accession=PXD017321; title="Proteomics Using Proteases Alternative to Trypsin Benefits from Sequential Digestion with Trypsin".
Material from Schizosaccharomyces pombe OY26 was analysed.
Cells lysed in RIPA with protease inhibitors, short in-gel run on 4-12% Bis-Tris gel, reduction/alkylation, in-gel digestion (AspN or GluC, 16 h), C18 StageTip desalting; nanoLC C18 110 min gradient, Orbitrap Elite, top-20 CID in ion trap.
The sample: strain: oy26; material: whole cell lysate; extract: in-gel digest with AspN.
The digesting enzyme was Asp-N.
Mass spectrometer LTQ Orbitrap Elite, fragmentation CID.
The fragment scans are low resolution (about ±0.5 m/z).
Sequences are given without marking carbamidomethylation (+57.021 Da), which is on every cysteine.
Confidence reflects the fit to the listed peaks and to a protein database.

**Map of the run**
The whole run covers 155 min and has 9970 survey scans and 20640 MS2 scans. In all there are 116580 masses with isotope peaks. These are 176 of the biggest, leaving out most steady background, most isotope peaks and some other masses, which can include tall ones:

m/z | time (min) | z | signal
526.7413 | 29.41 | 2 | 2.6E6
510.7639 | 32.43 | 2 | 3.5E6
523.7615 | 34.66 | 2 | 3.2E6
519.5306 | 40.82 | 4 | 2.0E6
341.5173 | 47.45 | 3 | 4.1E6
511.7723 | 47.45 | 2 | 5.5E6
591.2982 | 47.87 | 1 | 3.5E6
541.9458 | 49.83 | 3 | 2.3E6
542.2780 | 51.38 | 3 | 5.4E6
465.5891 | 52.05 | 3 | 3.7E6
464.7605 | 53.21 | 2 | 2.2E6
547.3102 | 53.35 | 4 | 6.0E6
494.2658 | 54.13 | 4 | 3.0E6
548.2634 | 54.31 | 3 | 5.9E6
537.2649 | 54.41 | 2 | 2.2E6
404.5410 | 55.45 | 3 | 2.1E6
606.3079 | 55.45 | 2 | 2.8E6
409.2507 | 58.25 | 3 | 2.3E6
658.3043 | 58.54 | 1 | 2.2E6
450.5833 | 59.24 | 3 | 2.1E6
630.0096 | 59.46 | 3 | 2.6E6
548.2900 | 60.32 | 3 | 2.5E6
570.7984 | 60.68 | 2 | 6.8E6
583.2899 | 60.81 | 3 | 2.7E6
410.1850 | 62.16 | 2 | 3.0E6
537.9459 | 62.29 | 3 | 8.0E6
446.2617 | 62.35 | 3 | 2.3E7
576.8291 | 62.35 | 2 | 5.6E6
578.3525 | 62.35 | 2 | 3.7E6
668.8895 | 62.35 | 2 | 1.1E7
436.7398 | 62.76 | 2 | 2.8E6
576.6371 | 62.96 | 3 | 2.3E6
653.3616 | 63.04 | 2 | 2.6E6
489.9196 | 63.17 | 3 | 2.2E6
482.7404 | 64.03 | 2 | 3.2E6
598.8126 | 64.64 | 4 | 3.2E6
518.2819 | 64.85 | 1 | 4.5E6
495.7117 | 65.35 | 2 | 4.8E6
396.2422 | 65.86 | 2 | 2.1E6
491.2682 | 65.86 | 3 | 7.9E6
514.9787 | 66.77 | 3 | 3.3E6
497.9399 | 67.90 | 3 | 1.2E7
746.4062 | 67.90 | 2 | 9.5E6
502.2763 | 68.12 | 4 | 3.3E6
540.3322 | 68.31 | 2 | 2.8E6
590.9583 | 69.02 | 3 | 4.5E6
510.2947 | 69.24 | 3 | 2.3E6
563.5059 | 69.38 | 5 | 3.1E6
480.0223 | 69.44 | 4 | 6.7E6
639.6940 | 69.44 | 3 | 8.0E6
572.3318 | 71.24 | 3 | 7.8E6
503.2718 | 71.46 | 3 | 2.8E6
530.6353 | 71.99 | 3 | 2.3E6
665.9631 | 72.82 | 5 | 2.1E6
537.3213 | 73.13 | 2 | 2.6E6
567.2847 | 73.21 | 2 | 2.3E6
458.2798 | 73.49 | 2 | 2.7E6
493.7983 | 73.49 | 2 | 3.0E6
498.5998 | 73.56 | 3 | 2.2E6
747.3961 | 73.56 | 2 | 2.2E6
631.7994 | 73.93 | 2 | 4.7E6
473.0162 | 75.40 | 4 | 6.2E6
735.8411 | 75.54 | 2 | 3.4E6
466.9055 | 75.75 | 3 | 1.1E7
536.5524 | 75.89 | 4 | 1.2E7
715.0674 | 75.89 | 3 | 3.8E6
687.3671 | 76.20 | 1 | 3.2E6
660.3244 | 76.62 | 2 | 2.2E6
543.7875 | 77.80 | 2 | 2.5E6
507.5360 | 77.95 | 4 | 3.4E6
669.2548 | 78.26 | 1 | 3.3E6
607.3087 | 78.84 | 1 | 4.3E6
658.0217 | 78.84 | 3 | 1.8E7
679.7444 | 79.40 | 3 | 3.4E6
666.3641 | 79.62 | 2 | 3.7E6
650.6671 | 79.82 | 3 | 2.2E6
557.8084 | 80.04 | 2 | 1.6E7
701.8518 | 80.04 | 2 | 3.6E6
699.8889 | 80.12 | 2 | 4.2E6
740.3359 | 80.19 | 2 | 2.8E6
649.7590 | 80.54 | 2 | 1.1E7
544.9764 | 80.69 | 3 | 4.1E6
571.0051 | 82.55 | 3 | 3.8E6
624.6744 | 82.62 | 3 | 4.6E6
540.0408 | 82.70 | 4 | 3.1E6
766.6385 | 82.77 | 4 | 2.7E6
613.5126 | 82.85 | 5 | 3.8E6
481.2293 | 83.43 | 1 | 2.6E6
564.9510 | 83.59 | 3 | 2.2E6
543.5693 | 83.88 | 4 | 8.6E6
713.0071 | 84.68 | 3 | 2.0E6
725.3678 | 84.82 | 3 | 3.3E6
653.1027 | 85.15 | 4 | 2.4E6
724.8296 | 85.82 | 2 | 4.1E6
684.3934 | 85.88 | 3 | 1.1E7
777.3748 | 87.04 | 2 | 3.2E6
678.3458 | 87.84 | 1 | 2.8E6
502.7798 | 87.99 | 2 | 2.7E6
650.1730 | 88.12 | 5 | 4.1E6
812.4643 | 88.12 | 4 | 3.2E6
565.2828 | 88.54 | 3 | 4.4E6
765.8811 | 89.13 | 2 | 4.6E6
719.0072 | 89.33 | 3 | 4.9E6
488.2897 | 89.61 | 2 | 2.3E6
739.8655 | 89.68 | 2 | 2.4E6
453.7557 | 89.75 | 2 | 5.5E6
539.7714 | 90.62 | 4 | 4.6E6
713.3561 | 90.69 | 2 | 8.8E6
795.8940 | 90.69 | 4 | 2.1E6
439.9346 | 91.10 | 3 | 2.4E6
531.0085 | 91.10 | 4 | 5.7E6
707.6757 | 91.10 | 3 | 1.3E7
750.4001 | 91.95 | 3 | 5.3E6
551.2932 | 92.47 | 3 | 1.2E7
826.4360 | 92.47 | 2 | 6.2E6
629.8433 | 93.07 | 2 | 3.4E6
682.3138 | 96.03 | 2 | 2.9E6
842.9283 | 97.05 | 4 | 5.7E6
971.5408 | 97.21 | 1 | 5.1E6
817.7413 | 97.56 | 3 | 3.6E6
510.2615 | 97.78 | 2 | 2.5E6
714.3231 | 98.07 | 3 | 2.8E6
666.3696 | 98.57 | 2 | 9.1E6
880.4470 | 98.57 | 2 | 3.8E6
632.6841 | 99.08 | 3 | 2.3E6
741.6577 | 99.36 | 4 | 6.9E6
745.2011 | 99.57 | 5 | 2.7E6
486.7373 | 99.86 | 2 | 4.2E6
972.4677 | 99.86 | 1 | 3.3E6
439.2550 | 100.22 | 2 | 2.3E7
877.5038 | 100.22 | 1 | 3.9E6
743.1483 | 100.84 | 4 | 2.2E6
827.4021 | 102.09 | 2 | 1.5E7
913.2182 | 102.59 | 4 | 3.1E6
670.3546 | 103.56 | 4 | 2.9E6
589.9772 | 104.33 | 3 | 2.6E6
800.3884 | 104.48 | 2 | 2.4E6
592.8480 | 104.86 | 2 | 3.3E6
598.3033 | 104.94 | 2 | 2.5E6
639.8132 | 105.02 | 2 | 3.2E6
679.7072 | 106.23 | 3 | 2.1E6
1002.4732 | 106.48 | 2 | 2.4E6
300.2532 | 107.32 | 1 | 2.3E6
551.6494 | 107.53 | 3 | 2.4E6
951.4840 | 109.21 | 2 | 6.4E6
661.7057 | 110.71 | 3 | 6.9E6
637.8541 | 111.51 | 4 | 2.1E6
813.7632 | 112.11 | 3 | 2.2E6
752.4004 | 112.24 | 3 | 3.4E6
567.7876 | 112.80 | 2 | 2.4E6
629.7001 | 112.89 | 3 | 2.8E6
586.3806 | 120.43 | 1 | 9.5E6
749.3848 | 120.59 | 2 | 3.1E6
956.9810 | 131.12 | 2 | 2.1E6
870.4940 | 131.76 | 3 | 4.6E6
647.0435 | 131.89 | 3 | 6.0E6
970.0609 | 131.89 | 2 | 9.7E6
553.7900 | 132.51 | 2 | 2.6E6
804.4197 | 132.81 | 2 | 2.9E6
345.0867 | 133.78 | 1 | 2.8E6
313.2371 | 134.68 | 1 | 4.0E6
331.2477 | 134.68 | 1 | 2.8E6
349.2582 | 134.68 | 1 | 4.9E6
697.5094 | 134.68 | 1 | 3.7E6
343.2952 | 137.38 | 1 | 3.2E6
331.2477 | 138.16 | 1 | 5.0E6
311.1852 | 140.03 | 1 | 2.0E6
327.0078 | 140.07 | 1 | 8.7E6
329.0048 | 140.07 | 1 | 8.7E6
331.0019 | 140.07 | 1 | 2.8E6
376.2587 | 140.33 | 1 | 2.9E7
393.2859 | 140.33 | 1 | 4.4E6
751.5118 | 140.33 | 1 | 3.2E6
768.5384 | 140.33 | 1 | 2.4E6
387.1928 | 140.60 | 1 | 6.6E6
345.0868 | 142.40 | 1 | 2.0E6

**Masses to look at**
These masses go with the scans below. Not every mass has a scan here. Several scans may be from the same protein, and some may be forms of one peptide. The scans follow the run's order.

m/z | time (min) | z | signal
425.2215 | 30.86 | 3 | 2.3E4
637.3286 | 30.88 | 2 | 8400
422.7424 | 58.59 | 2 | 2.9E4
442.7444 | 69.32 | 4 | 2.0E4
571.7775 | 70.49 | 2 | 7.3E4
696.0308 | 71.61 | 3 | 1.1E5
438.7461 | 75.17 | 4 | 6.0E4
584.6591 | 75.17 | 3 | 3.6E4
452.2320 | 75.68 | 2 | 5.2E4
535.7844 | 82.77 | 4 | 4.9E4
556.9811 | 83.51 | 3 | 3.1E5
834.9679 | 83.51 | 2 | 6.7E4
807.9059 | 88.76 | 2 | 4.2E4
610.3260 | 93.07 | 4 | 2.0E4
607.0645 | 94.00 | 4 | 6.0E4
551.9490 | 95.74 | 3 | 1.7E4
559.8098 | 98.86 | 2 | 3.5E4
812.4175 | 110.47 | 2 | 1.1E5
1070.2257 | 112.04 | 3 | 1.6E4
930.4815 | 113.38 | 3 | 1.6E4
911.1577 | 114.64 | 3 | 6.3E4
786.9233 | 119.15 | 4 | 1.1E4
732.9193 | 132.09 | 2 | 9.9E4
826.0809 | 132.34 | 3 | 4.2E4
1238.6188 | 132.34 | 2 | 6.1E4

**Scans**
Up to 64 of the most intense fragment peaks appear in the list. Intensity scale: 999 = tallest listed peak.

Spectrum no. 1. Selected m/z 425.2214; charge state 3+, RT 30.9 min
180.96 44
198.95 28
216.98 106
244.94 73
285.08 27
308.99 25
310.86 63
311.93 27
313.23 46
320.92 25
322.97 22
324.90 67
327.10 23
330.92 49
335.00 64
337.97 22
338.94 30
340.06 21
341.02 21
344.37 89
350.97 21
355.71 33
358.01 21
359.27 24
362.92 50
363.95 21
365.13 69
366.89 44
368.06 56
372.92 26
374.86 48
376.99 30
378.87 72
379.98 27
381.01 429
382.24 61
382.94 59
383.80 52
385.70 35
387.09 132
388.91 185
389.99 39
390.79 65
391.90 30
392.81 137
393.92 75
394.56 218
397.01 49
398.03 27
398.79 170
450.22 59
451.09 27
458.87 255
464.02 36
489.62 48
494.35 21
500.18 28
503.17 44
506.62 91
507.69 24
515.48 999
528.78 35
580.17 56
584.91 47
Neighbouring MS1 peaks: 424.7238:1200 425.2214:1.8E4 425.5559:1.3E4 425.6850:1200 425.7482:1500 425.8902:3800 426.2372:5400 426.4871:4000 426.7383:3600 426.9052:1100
Suggested sequence: DELERKARQE (99%)
Ion assignments: a2 or y3²⁺ 216.98; y9-H2O³⁺ 381.01; y9³⁺ 387.09; y6²⁺ 394.56; y7²⁺ 458.87; y4 503.17; y8²⁺ 515.48

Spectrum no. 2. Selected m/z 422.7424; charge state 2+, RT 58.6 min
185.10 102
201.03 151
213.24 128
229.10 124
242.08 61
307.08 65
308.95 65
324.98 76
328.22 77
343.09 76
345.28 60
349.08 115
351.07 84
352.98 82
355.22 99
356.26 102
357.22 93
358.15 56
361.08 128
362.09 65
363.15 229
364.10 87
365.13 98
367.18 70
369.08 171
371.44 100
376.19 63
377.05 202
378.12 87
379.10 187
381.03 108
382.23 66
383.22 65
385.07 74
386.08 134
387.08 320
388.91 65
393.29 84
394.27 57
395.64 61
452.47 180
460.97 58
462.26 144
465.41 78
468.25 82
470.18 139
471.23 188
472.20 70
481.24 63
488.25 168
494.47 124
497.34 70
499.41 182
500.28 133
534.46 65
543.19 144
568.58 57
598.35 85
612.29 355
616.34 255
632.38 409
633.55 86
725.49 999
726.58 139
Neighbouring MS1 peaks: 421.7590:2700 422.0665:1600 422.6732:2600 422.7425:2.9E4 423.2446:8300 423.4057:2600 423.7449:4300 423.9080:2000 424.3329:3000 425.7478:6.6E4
Suggested sequence: DLKPSAIT (90%)
Ion assignments: a2 201.03; b2 229.10; b3 357.22; y5 488.25; y6-H2O 598.35; b6 612.29; y6 616.34; b7 725.49; b7+i 726.58

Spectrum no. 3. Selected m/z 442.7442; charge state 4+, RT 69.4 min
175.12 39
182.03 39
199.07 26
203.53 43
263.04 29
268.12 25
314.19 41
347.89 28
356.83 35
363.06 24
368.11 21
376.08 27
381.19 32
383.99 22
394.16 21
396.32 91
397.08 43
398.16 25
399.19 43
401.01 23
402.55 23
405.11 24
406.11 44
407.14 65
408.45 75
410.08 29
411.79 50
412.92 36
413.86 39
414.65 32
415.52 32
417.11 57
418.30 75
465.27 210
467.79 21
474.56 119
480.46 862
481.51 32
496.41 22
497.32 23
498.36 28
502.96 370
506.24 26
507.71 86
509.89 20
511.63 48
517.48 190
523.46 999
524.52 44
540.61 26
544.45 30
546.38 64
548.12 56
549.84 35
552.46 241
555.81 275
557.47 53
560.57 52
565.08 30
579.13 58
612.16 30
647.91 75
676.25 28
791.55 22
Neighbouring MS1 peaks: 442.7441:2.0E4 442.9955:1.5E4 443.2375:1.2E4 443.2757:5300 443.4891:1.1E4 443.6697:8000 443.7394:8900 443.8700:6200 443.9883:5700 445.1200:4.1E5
Suggested sequence: DM(ox)LVAKVNFLSKHLH (99%)
Ion assignments: b2 263.04; b3 376.08; y12³⁺ 465.27; y13³⁺ 502.96; b9²⁺ or y4-NH3 517.48; b5 546.38

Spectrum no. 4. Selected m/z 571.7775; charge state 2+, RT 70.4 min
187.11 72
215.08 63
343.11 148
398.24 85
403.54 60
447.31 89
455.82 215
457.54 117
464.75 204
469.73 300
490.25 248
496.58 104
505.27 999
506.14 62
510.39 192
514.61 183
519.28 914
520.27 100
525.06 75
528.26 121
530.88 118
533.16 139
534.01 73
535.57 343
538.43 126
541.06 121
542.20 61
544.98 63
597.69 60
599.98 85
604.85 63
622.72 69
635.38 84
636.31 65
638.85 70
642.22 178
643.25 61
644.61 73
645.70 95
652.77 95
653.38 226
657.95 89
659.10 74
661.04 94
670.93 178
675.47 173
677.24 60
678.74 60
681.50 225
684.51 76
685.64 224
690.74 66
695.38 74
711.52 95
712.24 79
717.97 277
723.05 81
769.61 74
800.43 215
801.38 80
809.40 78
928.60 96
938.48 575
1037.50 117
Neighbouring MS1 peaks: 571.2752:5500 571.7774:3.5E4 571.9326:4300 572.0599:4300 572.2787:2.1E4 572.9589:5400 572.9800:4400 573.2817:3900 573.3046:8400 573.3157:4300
Suggested sequence: DVQFYREVS (99%)
Ion assignments: b2 215.08; b3 343.11; y7²⁺ 464.75; b7²⁺ 469.73; y4 or b4 490.25; y8-H2O²⁺ 505.27; b8²⁺ 519.28; y5-H2O or b5-H2O 635.38; y5 653.38; y6 800.43; y6+i 801.38; b6 809.40; y7 928.60; b7 938.48; b8 1037.50

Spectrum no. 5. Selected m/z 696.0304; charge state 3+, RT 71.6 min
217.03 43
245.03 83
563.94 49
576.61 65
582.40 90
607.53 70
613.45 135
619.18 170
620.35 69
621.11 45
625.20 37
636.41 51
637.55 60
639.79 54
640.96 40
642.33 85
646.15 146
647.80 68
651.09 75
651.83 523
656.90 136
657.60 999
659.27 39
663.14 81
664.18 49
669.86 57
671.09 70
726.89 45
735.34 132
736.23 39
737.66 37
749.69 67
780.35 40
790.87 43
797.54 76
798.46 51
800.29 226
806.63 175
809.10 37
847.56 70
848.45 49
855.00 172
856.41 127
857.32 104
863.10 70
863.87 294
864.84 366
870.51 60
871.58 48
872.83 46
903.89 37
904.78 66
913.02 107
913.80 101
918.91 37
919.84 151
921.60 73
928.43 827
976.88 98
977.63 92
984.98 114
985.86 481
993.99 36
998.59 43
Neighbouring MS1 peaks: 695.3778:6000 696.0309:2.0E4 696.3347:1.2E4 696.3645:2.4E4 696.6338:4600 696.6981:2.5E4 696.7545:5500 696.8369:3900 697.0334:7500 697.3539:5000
Suggested sequence: DEINERLKKLTEEQQNV (99%)
Ion assignments: a2 217.03; b2 245.03; b9²⁺ 563.94; b15³⁺ 619.18; b11²⁺ 671.09; b12²⁺ 735.34; b13²⁺ 800.29; y7 847.56; y7+i 848.45; b14-H2O²⁺ 855.00; b14²⁺ 863.87; y14²⁺ 864.84; b7 870.51; y15²⁺ 921.60; b15²⁺ 928.43; b16²⁺ 984.98; y16²⁺ 985.86; b8 998.59

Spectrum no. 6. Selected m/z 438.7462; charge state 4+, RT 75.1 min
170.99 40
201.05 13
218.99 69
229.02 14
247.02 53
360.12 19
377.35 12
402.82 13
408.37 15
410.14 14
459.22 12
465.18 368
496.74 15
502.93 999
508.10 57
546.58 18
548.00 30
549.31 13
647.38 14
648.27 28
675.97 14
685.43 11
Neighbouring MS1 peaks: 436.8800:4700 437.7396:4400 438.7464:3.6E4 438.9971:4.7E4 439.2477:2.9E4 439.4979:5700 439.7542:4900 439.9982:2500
Against scan 3, the neutral mass is about 15.99 Da lighter. Recurring here: that scan's y12³⁺ and y13³⁺. Shifted by that mass: scan 3's b2 to 247.02.
Suggested sequence: DMLVAKVNFLSKHLH (90%)
Ion assignments: a2 218.99; b2 247.02; y12³⁺ 465.18; y13³⁺ 502.93; y9²⁺ 548.00

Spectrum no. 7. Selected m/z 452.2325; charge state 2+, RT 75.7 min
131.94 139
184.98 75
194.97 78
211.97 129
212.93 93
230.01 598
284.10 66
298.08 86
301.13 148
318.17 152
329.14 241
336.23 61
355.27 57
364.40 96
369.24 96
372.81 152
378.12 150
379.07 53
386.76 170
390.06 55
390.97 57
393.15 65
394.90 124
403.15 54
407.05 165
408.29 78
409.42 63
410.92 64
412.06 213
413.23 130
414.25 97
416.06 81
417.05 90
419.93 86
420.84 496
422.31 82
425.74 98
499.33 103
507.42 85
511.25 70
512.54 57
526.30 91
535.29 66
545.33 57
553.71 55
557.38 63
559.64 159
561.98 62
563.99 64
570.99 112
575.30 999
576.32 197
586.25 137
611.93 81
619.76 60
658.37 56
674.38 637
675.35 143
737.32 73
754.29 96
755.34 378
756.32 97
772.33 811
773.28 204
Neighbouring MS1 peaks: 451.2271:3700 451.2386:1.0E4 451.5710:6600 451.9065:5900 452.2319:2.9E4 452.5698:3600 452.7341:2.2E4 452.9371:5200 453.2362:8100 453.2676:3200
Suggested sequence: DNVKEWL (99%)
Ion assignments: y1 131.94; b2-H2O 211.97; b2 230.01; a3 301.13; y2 318.17; b3 329.14; y6²⁺ 394.90; y4-H2O 557.38; y4 575.30; y4+i 576.32; b5 586.25; y5 674.38; y5+i 675.35; b6-H2O 754.29; b6-NH3 755.34; b6-NH3+i 756.32; b6 772.33; b6+i 773.28

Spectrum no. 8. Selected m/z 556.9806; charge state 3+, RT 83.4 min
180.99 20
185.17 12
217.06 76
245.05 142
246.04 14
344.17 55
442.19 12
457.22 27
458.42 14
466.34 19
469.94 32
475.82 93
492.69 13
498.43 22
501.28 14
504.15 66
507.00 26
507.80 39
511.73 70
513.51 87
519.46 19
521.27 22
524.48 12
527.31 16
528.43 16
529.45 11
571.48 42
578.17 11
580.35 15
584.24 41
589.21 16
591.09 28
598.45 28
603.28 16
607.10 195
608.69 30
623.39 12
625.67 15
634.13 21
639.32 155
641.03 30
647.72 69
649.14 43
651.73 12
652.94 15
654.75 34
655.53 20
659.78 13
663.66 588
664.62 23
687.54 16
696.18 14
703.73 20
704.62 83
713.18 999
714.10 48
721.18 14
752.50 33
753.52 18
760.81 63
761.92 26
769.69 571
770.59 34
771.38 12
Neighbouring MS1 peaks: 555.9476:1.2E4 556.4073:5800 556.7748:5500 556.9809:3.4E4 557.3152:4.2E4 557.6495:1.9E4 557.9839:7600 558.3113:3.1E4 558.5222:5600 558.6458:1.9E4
Suggested sequence: DEVLAENKRLQQLL (99%)
Ion assignments: a2 217.06; b2 or y2 245.05; b3 344.17; b4 457.22; y12³⁺ or b12³⁺ 475.82; y8²⁺ 507.00; b13³⁺ 513.51; y9²⁺ 571.48; y10²⁺ 607.10; b6-H2O 639.32; y11²⁺ 663.66; y12²⁺ or b12²⁺ 713.18; y6-H2O 752.50; y6-H2O+i 753.52; b13²⁺ 769.69

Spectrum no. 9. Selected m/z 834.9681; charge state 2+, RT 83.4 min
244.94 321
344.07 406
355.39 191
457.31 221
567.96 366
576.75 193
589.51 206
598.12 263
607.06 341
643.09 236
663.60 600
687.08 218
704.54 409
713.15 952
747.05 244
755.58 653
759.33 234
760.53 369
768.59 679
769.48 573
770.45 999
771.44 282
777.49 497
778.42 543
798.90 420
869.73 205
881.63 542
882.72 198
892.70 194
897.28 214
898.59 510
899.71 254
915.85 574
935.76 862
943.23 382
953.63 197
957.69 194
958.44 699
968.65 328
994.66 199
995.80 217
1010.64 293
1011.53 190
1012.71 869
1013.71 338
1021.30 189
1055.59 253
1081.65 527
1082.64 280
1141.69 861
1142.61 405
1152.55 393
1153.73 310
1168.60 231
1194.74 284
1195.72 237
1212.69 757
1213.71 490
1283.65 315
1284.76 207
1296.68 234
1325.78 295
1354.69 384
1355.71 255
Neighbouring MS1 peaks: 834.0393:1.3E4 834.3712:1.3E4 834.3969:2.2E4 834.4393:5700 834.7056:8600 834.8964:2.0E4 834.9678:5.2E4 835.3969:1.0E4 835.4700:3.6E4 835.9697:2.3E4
The same neutral mass as scan 8, at another charge and at about the same time. Shared peaks include that scan's b3, b4, y10²⁺ and y11²⁺.
Suggested sequence: DEVLAENKRLQQLL (99%)
Ion assignments: b2 244.94; b3 344.07; b4 457.31; y10²⁺ 607.06; y11²⁺ 663.60; y12²⁺ or b12²⁺ 713.15; y6 770.45; y13²⁺ 777.49; y7 898.59; y7+i 899.71; y8-H2O 994.66; y8 1012.71; y8+i 1013.71; b9 1055.59; y9 1141.69; y9+i 1142.61; b10 1168.60; y10-H2O 1194.74; y10 1212.69; y10+i 1213.71; b11 1296.68; y11 1325.78

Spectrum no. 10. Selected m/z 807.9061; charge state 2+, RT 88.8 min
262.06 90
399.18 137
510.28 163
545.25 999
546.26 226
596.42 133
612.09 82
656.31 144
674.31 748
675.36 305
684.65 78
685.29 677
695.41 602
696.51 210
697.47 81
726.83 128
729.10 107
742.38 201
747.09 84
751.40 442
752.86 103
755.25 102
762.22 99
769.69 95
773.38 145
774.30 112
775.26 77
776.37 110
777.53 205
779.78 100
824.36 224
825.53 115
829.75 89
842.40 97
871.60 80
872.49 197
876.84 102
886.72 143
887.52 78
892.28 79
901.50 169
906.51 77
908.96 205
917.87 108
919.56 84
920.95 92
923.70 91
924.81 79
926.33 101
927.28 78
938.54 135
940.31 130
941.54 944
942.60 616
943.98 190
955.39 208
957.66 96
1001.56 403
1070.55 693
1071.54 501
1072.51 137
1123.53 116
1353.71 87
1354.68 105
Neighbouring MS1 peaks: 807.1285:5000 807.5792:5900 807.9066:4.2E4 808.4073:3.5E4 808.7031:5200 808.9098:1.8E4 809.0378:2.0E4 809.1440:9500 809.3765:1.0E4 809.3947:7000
Suggested sequence: DMPKVSALVEPSVDQ (98%)
Ion assignments: y2 262.06; y5 545.25; y5+i 546.26; y6-H2O 656.31; y6 674.31; y6+i 675.36; y13²⁺ 685.29; y7 773.38; b8-H2O 824.36; b8-H2O+i 825.53; b8 842.40; b9 941.54; b9+i 942.60; b10 1070.55; b10+i 1071.54; b13 1353.71

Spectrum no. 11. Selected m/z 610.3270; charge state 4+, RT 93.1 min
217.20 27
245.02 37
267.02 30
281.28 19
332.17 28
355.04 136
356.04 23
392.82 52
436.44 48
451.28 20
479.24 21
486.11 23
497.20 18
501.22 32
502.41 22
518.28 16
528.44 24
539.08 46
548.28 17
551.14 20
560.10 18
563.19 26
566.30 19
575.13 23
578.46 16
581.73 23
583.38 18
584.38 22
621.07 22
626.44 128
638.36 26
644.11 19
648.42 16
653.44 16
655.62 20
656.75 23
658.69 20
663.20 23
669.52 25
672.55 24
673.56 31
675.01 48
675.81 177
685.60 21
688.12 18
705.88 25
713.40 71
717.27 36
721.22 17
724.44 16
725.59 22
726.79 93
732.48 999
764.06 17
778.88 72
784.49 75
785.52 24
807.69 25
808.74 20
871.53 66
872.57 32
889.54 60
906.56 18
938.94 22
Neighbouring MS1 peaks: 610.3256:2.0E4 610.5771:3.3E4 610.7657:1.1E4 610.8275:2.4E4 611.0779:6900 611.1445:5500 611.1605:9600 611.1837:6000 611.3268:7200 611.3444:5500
Suggested sequence: DEGNFVYLRLNFVSPGQIGGKK (99%)
Ion assignments: b2 245.02; y3 332.17; b5 563.19; y17³⁺ 626.44; y20³⁺ 732.48; y9 871.53; y9+i 872.57

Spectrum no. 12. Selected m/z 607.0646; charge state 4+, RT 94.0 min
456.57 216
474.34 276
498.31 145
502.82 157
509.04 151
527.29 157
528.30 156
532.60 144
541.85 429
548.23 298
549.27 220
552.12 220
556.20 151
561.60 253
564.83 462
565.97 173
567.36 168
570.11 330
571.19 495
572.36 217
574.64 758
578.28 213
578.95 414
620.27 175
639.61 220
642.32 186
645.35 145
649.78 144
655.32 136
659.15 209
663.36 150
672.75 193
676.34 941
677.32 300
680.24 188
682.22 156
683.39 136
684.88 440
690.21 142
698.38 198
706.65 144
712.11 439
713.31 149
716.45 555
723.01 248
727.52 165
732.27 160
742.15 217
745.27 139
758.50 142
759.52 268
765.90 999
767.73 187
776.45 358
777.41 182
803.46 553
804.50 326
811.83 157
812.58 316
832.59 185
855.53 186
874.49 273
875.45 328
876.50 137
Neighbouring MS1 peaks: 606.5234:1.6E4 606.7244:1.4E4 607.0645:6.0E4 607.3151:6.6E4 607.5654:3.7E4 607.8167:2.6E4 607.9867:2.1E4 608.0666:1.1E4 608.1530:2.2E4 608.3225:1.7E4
Suggested sequence: DREFKSFAEKIAEASEGRIEL (99%)
Ion assignments: b4 548.23; b5 or b11²⁺ 676.34; y6-H2O 698.38; b12²⁺ 712.11; y6 716.45; y13²⁺ 723.01; y14²⁺ 758.50; b13²⁺ 776.45; y7 803.46; y7+i 804.50; b15²⁺ 855.53; y8 874.49; y16²⁺ 875.45

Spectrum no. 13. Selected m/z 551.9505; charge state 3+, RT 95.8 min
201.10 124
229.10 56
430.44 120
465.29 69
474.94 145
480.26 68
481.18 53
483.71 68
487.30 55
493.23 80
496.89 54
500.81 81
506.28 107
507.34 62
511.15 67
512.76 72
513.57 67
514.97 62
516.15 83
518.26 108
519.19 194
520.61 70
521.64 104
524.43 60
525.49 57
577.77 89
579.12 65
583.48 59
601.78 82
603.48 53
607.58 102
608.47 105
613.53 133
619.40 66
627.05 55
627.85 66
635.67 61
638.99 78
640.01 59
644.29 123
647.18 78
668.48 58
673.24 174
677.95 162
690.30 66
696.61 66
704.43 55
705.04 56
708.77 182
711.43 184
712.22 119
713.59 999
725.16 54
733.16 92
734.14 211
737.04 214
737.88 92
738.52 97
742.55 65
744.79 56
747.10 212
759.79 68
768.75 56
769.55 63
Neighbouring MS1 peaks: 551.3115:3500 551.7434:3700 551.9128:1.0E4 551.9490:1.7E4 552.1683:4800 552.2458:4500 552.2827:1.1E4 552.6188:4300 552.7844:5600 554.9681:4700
Suggested sequence: DLAEANKLMKVMAGY (99%)
Ion assignments: a2 201.10; b2 229.10; y10²⁺ 577.77; b11²⁺ 607.58; y11²⁺ 613.53; y6 668.48; b12²⁺ 673.24; y12²⁺ 677.95; b13²⁺ 708.77; y13²⁺ 713.59; b14²⁺ 737.04

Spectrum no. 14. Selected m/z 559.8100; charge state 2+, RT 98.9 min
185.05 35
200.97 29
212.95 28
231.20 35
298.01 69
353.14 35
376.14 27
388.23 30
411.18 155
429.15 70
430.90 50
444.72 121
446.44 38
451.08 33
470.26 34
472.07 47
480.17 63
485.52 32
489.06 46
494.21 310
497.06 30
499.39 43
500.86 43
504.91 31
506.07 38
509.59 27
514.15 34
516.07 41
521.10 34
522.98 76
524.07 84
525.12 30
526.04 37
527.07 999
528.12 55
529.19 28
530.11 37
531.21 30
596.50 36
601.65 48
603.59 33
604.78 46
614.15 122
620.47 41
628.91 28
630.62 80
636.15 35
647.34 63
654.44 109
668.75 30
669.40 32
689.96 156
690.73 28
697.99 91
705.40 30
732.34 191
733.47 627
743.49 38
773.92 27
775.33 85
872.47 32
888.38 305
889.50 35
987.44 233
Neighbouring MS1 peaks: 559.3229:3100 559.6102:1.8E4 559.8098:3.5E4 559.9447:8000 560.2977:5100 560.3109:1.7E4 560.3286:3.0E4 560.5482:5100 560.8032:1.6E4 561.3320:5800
Suggested sequence: DMELASKLVL (99%)
Ion assignments: y2 231.20; b3 376.14; b8²⁺ 444.72; b4 489.06; b9²⁺ 494.21; b6 647.34; y7 743.49; b7 775.33; y8 872.47; b8 888.38; b8+i 889.50; b9 987.44

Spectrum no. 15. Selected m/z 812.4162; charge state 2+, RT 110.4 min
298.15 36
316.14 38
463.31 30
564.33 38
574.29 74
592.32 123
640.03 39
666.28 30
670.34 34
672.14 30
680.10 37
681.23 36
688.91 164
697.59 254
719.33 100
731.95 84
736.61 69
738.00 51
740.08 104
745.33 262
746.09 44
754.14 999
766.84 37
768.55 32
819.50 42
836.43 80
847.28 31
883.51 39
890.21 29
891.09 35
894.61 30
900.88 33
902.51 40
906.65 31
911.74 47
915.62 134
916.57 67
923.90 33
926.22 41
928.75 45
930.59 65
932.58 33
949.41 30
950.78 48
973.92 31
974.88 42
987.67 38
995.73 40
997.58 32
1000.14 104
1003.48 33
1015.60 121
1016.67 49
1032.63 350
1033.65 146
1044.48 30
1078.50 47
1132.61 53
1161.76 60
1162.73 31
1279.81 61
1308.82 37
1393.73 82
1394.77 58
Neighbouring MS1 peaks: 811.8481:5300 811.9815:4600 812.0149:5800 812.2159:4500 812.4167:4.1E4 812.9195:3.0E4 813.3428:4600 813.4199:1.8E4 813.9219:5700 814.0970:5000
Suggested sequence: DSIFEPVKSEFNLV (99%)
Ion assignments: b3-H2O 298.15; b3 316.14; b4 463.31; a5 564.33; b5-H2O 574.29; b5 592.32; b12²⁺ 697.59; b13²⁺ 754.14; y7-NH3 819.50; y7 836.43; b8 916.57; b9 1003.48; y9-NH3 1015.60; y9-NH3+i 1016.67; y9 1032.63; y9+i 1033.65; b10 1132.61; y10 1161.76; y10+i 1162.73; b11 1279.81; y11 1308.82; b12 1393.73; b12+i 1394.77

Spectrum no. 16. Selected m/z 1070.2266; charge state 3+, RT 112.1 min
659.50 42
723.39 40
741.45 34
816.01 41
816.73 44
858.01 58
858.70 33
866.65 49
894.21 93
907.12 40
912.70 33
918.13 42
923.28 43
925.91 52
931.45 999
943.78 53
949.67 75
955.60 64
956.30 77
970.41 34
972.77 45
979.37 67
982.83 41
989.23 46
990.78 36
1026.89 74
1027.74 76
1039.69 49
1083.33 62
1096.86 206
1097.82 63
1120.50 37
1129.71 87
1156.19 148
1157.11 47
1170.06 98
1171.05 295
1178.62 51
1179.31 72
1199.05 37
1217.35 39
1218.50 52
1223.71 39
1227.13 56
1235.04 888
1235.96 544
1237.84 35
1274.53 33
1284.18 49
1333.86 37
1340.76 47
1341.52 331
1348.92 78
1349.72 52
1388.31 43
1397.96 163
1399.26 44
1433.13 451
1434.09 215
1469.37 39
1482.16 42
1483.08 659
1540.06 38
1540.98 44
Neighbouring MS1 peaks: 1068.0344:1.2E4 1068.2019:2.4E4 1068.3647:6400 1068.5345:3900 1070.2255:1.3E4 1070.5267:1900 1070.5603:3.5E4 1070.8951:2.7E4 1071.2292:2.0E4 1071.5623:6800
Suggested sequence: (ac)-SSAKRRLYSLIQNATEPYAFEPDLAVNL (90%)
Ion assignments: y7 741.45; b14²⁺ 816.01; b15²⁺ 866.65; b23³⁺ 894.21; b16²⁺ 931.45; b19²⁺ 1096.86; b20²⁺ 1170.06; b21²⁺ 1235.04; b23²⁺ 1340.76; b25²⁺ 1433.13

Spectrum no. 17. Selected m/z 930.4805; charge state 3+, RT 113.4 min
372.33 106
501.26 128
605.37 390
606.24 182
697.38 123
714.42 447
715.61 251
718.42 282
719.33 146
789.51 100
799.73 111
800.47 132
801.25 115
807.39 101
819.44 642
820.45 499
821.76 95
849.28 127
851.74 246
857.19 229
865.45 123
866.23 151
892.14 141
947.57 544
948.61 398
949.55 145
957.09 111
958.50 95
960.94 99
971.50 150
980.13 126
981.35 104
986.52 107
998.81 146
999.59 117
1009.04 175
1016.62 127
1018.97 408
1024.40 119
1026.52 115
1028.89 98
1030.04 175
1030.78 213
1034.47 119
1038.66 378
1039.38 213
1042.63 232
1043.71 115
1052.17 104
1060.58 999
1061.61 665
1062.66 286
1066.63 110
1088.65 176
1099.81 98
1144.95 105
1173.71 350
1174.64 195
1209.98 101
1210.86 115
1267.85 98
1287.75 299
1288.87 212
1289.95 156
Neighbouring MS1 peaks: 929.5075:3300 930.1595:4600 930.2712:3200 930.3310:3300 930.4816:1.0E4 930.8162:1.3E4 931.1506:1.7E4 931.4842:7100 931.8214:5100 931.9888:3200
Suggested sequence: (ac)-SLEENVKEAKNAFNILQTLSVEDR (99%)
Ion assignments: b3 372.33; b4 501.26; y5 605.37; y5+i 606.24; b6-NH3 697.38; b6 714.42; b6+i 715.61; y6 718.42; y6+i 719.33; y7 819.44; b15²⁺ or y15-H2O²⁺ 865.45; y8 947.57; y8+i 948.61; b8 971.50; y18²⁺ 1038.66; b9 or y9-H2O 1042.63; y9 1060.58; y9+i 1061.61; y10 1173.71; y10+i 1174.64; y21²⁺ 1209.98; y11 1287.75; y11+i 1288.87

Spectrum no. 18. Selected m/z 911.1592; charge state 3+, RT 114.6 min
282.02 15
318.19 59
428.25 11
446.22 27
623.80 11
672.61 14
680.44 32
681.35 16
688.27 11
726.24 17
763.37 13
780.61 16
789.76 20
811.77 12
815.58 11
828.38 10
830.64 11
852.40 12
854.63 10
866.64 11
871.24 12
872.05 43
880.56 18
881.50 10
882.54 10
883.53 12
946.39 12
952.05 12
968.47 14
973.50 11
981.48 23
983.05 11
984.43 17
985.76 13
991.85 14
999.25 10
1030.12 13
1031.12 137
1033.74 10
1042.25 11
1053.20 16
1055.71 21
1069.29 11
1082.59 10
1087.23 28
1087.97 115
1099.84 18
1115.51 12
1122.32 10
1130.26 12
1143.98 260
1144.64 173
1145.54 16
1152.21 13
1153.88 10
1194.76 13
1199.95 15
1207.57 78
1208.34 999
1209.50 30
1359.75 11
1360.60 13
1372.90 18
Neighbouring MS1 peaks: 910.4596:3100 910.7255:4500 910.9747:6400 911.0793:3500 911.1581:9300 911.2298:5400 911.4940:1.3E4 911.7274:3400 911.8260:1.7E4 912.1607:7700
Suggested sequence: DIPFRELAFNGVPFRSNVLLQPTT (90%)
Ion assignments: y3 318.19; y4 446.22; b12²⁺ 680.44; b17²⁺ 981.48; b19²⁺ 1087.23; b20²⁺ 1143.98; b21²⁺ 1207.57

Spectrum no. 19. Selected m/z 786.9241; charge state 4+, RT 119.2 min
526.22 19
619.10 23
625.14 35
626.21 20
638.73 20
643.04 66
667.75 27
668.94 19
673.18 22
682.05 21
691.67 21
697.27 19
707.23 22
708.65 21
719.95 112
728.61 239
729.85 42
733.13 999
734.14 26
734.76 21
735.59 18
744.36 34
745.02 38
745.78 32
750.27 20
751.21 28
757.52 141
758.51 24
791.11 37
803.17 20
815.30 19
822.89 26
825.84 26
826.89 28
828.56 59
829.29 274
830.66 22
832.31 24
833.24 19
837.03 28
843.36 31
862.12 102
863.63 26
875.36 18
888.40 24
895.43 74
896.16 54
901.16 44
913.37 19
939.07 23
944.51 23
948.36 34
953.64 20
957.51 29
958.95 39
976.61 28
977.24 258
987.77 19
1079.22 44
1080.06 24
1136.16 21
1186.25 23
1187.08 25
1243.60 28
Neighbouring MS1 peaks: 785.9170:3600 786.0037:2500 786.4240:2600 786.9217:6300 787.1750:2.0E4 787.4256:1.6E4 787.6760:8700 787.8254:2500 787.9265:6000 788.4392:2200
Suggested sequence: DTPFTVITLNEIEIAHLERVQFGLKNF (99%)
Ion assignments: y18³⁺ 719.95; b13-H2O²⁺ 728.61; y19³⁺ 757.52; b15²⁺ or y21³⁺ 829.29; y22³⁺ 862.12; y15²⁺ 901.16; y16²⁺ 957.51; y25³⁺ 977.24; y18²⁺ 1079.22; y20²⁺ 1186.25

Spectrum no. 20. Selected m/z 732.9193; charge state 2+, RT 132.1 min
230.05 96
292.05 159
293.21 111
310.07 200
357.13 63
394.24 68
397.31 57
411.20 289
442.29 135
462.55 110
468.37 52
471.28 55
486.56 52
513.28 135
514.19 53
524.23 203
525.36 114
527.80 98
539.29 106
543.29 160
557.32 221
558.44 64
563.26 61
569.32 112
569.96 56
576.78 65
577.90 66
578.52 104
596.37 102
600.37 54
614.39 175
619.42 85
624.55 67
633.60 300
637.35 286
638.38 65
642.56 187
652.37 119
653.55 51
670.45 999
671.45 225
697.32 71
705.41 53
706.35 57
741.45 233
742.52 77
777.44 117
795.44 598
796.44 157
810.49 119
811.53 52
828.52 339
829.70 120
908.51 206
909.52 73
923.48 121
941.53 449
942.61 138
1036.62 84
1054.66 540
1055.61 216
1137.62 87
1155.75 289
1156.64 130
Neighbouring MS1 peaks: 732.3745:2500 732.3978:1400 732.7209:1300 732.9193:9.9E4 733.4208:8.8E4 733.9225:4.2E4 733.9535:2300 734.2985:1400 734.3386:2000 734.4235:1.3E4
Suggested sequence: DLKSLIASLLTQY (99%)
Ion assignments: y2-H2O 292.05; y2 310.07; b3 357.13; y3-NH3 394.24; y3 411.20; b9²⁺ 471.28; y4 524.23; b10²⁺ 527.80; b5-H2O 539.29; b5 557.32; b5+i 558.44; b11²⁺ 578.52; y5 637.35; y5+i 638.38; b6-H2O 652.37; b6-H2O+i 653.55; b6 670.45; b6+i 671.45; y6-H2O 706.35; b7 741.45; b7+i 742.52; y7-H2O 777.44; y7 795.44; y7+i 796.44; b8-H2O 810.49; b8 828.52; b8+i 829.70; y8 908.51; y8+i 909.52; b9-H2O 923.48; b9 941.53; b9+i 942.61; b10-H2O 1036.62; b10 1054.66; b10+i 1055.61; b11-H2O 1137.62; b11 1155.75; b11+i 1156.64

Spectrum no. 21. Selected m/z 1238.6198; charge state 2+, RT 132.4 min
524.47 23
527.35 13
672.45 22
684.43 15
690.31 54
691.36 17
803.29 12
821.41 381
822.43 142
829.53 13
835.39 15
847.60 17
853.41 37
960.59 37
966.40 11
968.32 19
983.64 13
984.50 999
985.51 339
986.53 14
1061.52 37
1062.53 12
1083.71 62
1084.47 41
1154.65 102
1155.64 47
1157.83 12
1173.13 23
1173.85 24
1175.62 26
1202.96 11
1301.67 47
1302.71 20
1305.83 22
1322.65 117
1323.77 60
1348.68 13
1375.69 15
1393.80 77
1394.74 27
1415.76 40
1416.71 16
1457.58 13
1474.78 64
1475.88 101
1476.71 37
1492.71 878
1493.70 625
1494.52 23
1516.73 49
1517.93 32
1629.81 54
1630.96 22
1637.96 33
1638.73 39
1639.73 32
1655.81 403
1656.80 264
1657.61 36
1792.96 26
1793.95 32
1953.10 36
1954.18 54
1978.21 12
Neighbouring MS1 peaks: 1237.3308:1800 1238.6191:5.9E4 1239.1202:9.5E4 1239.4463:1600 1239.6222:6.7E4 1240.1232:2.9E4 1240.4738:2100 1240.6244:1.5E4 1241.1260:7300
Suggested sequence: DEPSAALYLTNFAVYPTVTQYL (90%)
Ion assignments: y4 524.47; y7 821.41; y7+i 822.43; b9 960.59; y8 984.50; y8+i 985.51; b10 1061.52; b10+i 1062.53; y9 1083.71; y10 1154.65; y10+i 1155.64; b11 1175.62; y11 1301.67; y11+i 1302.71; b12 1322.65; b12+i 1323.77; b13-H2O 1375.69; b13 1393.80; b13+i 1394.74; y12 1415.76; y12+i 1416.71; b14-H2O 1474.78; b14-NH3 1475.88; b14-NH3+i 1476.71; b14 1492.71; b14+i 1493.70; y13 1516.73; y14 1629.81; y14+i 1630.96; b15-NH3 1638.73; b15-NH3+i 1639.73; b15 1655.81; b15+i 1656.80; y15 1792.96; y15+i 1793.95; b18 1953.10; b18+i 1954.18

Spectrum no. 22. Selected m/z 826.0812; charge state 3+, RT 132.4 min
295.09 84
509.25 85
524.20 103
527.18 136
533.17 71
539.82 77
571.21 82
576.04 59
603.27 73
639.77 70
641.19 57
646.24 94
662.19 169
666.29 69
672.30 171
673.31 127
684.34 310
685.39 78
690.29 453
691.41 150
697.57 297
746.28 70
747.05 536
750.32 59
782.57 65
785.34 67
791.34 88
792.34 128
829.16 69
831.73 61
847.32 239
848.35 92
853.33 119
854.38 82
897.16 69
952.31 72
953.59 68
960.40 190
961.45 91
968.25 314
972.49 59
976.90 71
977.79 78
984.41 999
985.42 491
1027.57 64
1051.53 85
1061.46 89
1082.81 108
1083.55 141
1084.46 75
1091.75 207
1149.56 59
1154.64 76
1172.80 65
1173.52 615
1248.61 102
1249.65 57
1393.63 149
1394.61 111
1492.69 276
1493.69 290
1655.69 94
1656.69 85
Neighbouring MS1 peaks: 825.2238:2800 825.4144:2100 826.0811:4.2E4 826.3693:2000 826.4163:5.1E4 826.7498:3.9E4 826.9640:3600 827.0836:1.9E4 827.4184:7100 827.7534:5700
The same neutral mass as scan 21, at another charge and at about the same time. Recurring here: that scan's b10, b13, b14, b15, y4, y8, y9 and y10.
Suggested sequence: DEPSAALYLTNFAVYPTVTQYL (99%)
Ion assignments: y2 295.09; y4 524.20; b6 571.21; b12²⁺ 662.19; b7-H2O 666.29; b7 684.34; b7+i 685.39; b13²⁺ 697.57; b14²⁺ 747.05; b8 847.32; b8+i 848.35; b9 960.40; b9+i 961.45; b18-H2O²⁺ 968.25; b18²⁺ 976.90; y8 984.41; y8+i 985.42; b19²⁺ 1027.57; b10 1061.46; y9 1083.55; y9+i 1084.46; b20²⁺ 1091.75; y10 1154.64; b21²⁺ 1173.52; b13 1393.63; b13+i 1394.61; b14 1492.69; b14+i 1493.69; b15 1655.69; b15+i 1656.69

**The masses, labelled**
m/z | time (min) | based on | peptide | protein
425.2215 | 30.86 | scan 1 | DELERKARQE | spt16
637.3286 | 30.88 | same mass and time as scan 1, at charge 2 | DELERKARQE | spt16
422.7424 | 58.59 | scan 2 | DLKPSAIT | spt16
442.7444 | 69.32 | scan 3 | DM(ox)LVAKVNFLSKHLH | sap1
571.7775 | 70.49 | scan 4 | DVQFYREVS | spt16
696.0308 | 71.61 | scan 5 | DEINERLKKLTEEQQNV | sap1
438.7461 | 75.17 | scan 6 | DMLVAKVNFLSKHLH | sap1
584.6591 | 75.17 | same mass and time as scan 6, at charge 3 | DMLVAKVNFLSKHLH | sap1
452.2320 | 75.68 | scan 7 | DNVKEWL | spt16
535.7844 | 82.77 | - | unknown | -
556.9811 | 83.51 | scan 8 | DEVLAENKRLQQLL | sap1
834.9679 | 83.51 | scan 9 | DEVLAENKRLQQLL | sap1
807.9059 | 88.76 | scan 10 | DMPKVSALVEPSVDQ | pro1
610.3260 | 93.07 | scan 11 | DEGNFVYLRLNFVSPGQIGGKK | spt16
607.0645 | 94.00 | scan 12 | DREFKSFAEKIAEASEGRIEL | spt16
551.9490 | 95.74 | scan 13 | DLAEANKLMKVMAGY | SPBC25H2.16c
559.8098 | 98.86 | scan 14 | DMELASKLVL | pro1
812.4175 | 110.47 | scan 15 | DSIFEPVKSEFNLV | spt16
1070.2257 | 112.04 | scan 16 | (ac)-SSAKRRLYSLIQNATEPYAFEPDLAVNL | SPBC25H2.16c
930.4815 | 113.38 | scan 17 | (ac)-SLEENVKEAKNAFNILQTLSVEDR | pro1
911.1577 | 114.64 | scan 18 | DIPFRELAFNGVPFRSNVLLQPTT | spt16
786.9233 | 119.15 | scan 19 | DTPFTVITLNEIEIAHLERVQFGLKNF | spt16
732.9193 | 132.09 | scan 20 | DLKSLIASLLTQY | SPBC25H2.16c
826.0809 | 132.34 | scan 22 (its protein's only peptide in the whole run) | DEPSAALYLTNFAVYPTVTQYL | SPCC553.10 (rests on one peptide)
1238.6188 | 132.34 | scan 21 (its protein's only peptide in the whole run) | DEPSAALYLTNFAVYPTVTQYL | SPCC553.10 (rests on one peptide)

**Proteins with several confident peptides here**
- Scans 1, 2, 4, 7, 11, 12, 15, 18 and 19: 9 peptides of FACT complex subunit spt16 (spt16, O94267). These scans cover residues 150-163, 262-269, 572-593, 740-748, 784-828, 836-862, 887-893 and 993-1002 of its 1019 residues.
- Scans 3, 5, 6, 8 and 9: 3 peptides of Switch-activating protein 1 (sap1, P40847). These scans cover residues 144-175 and 189-202 of its 254 residues.
- Scans 10, 14 and 17: 3 peptides of Probable gamma-glutamyl phosphate reductase (pro1, Q9UT44). These scans cover residues 2-25, 238-247 and 300-314 of its 451 residues.
- Scans 13, 16 and 20: 3 peptides of Probable ADP-ribosylation factor-binding protein C25H2.16c (SPBC25H2.16c, P87157). These scans cover residues 2-29, 196-210 and 288-300 of its 533 residues.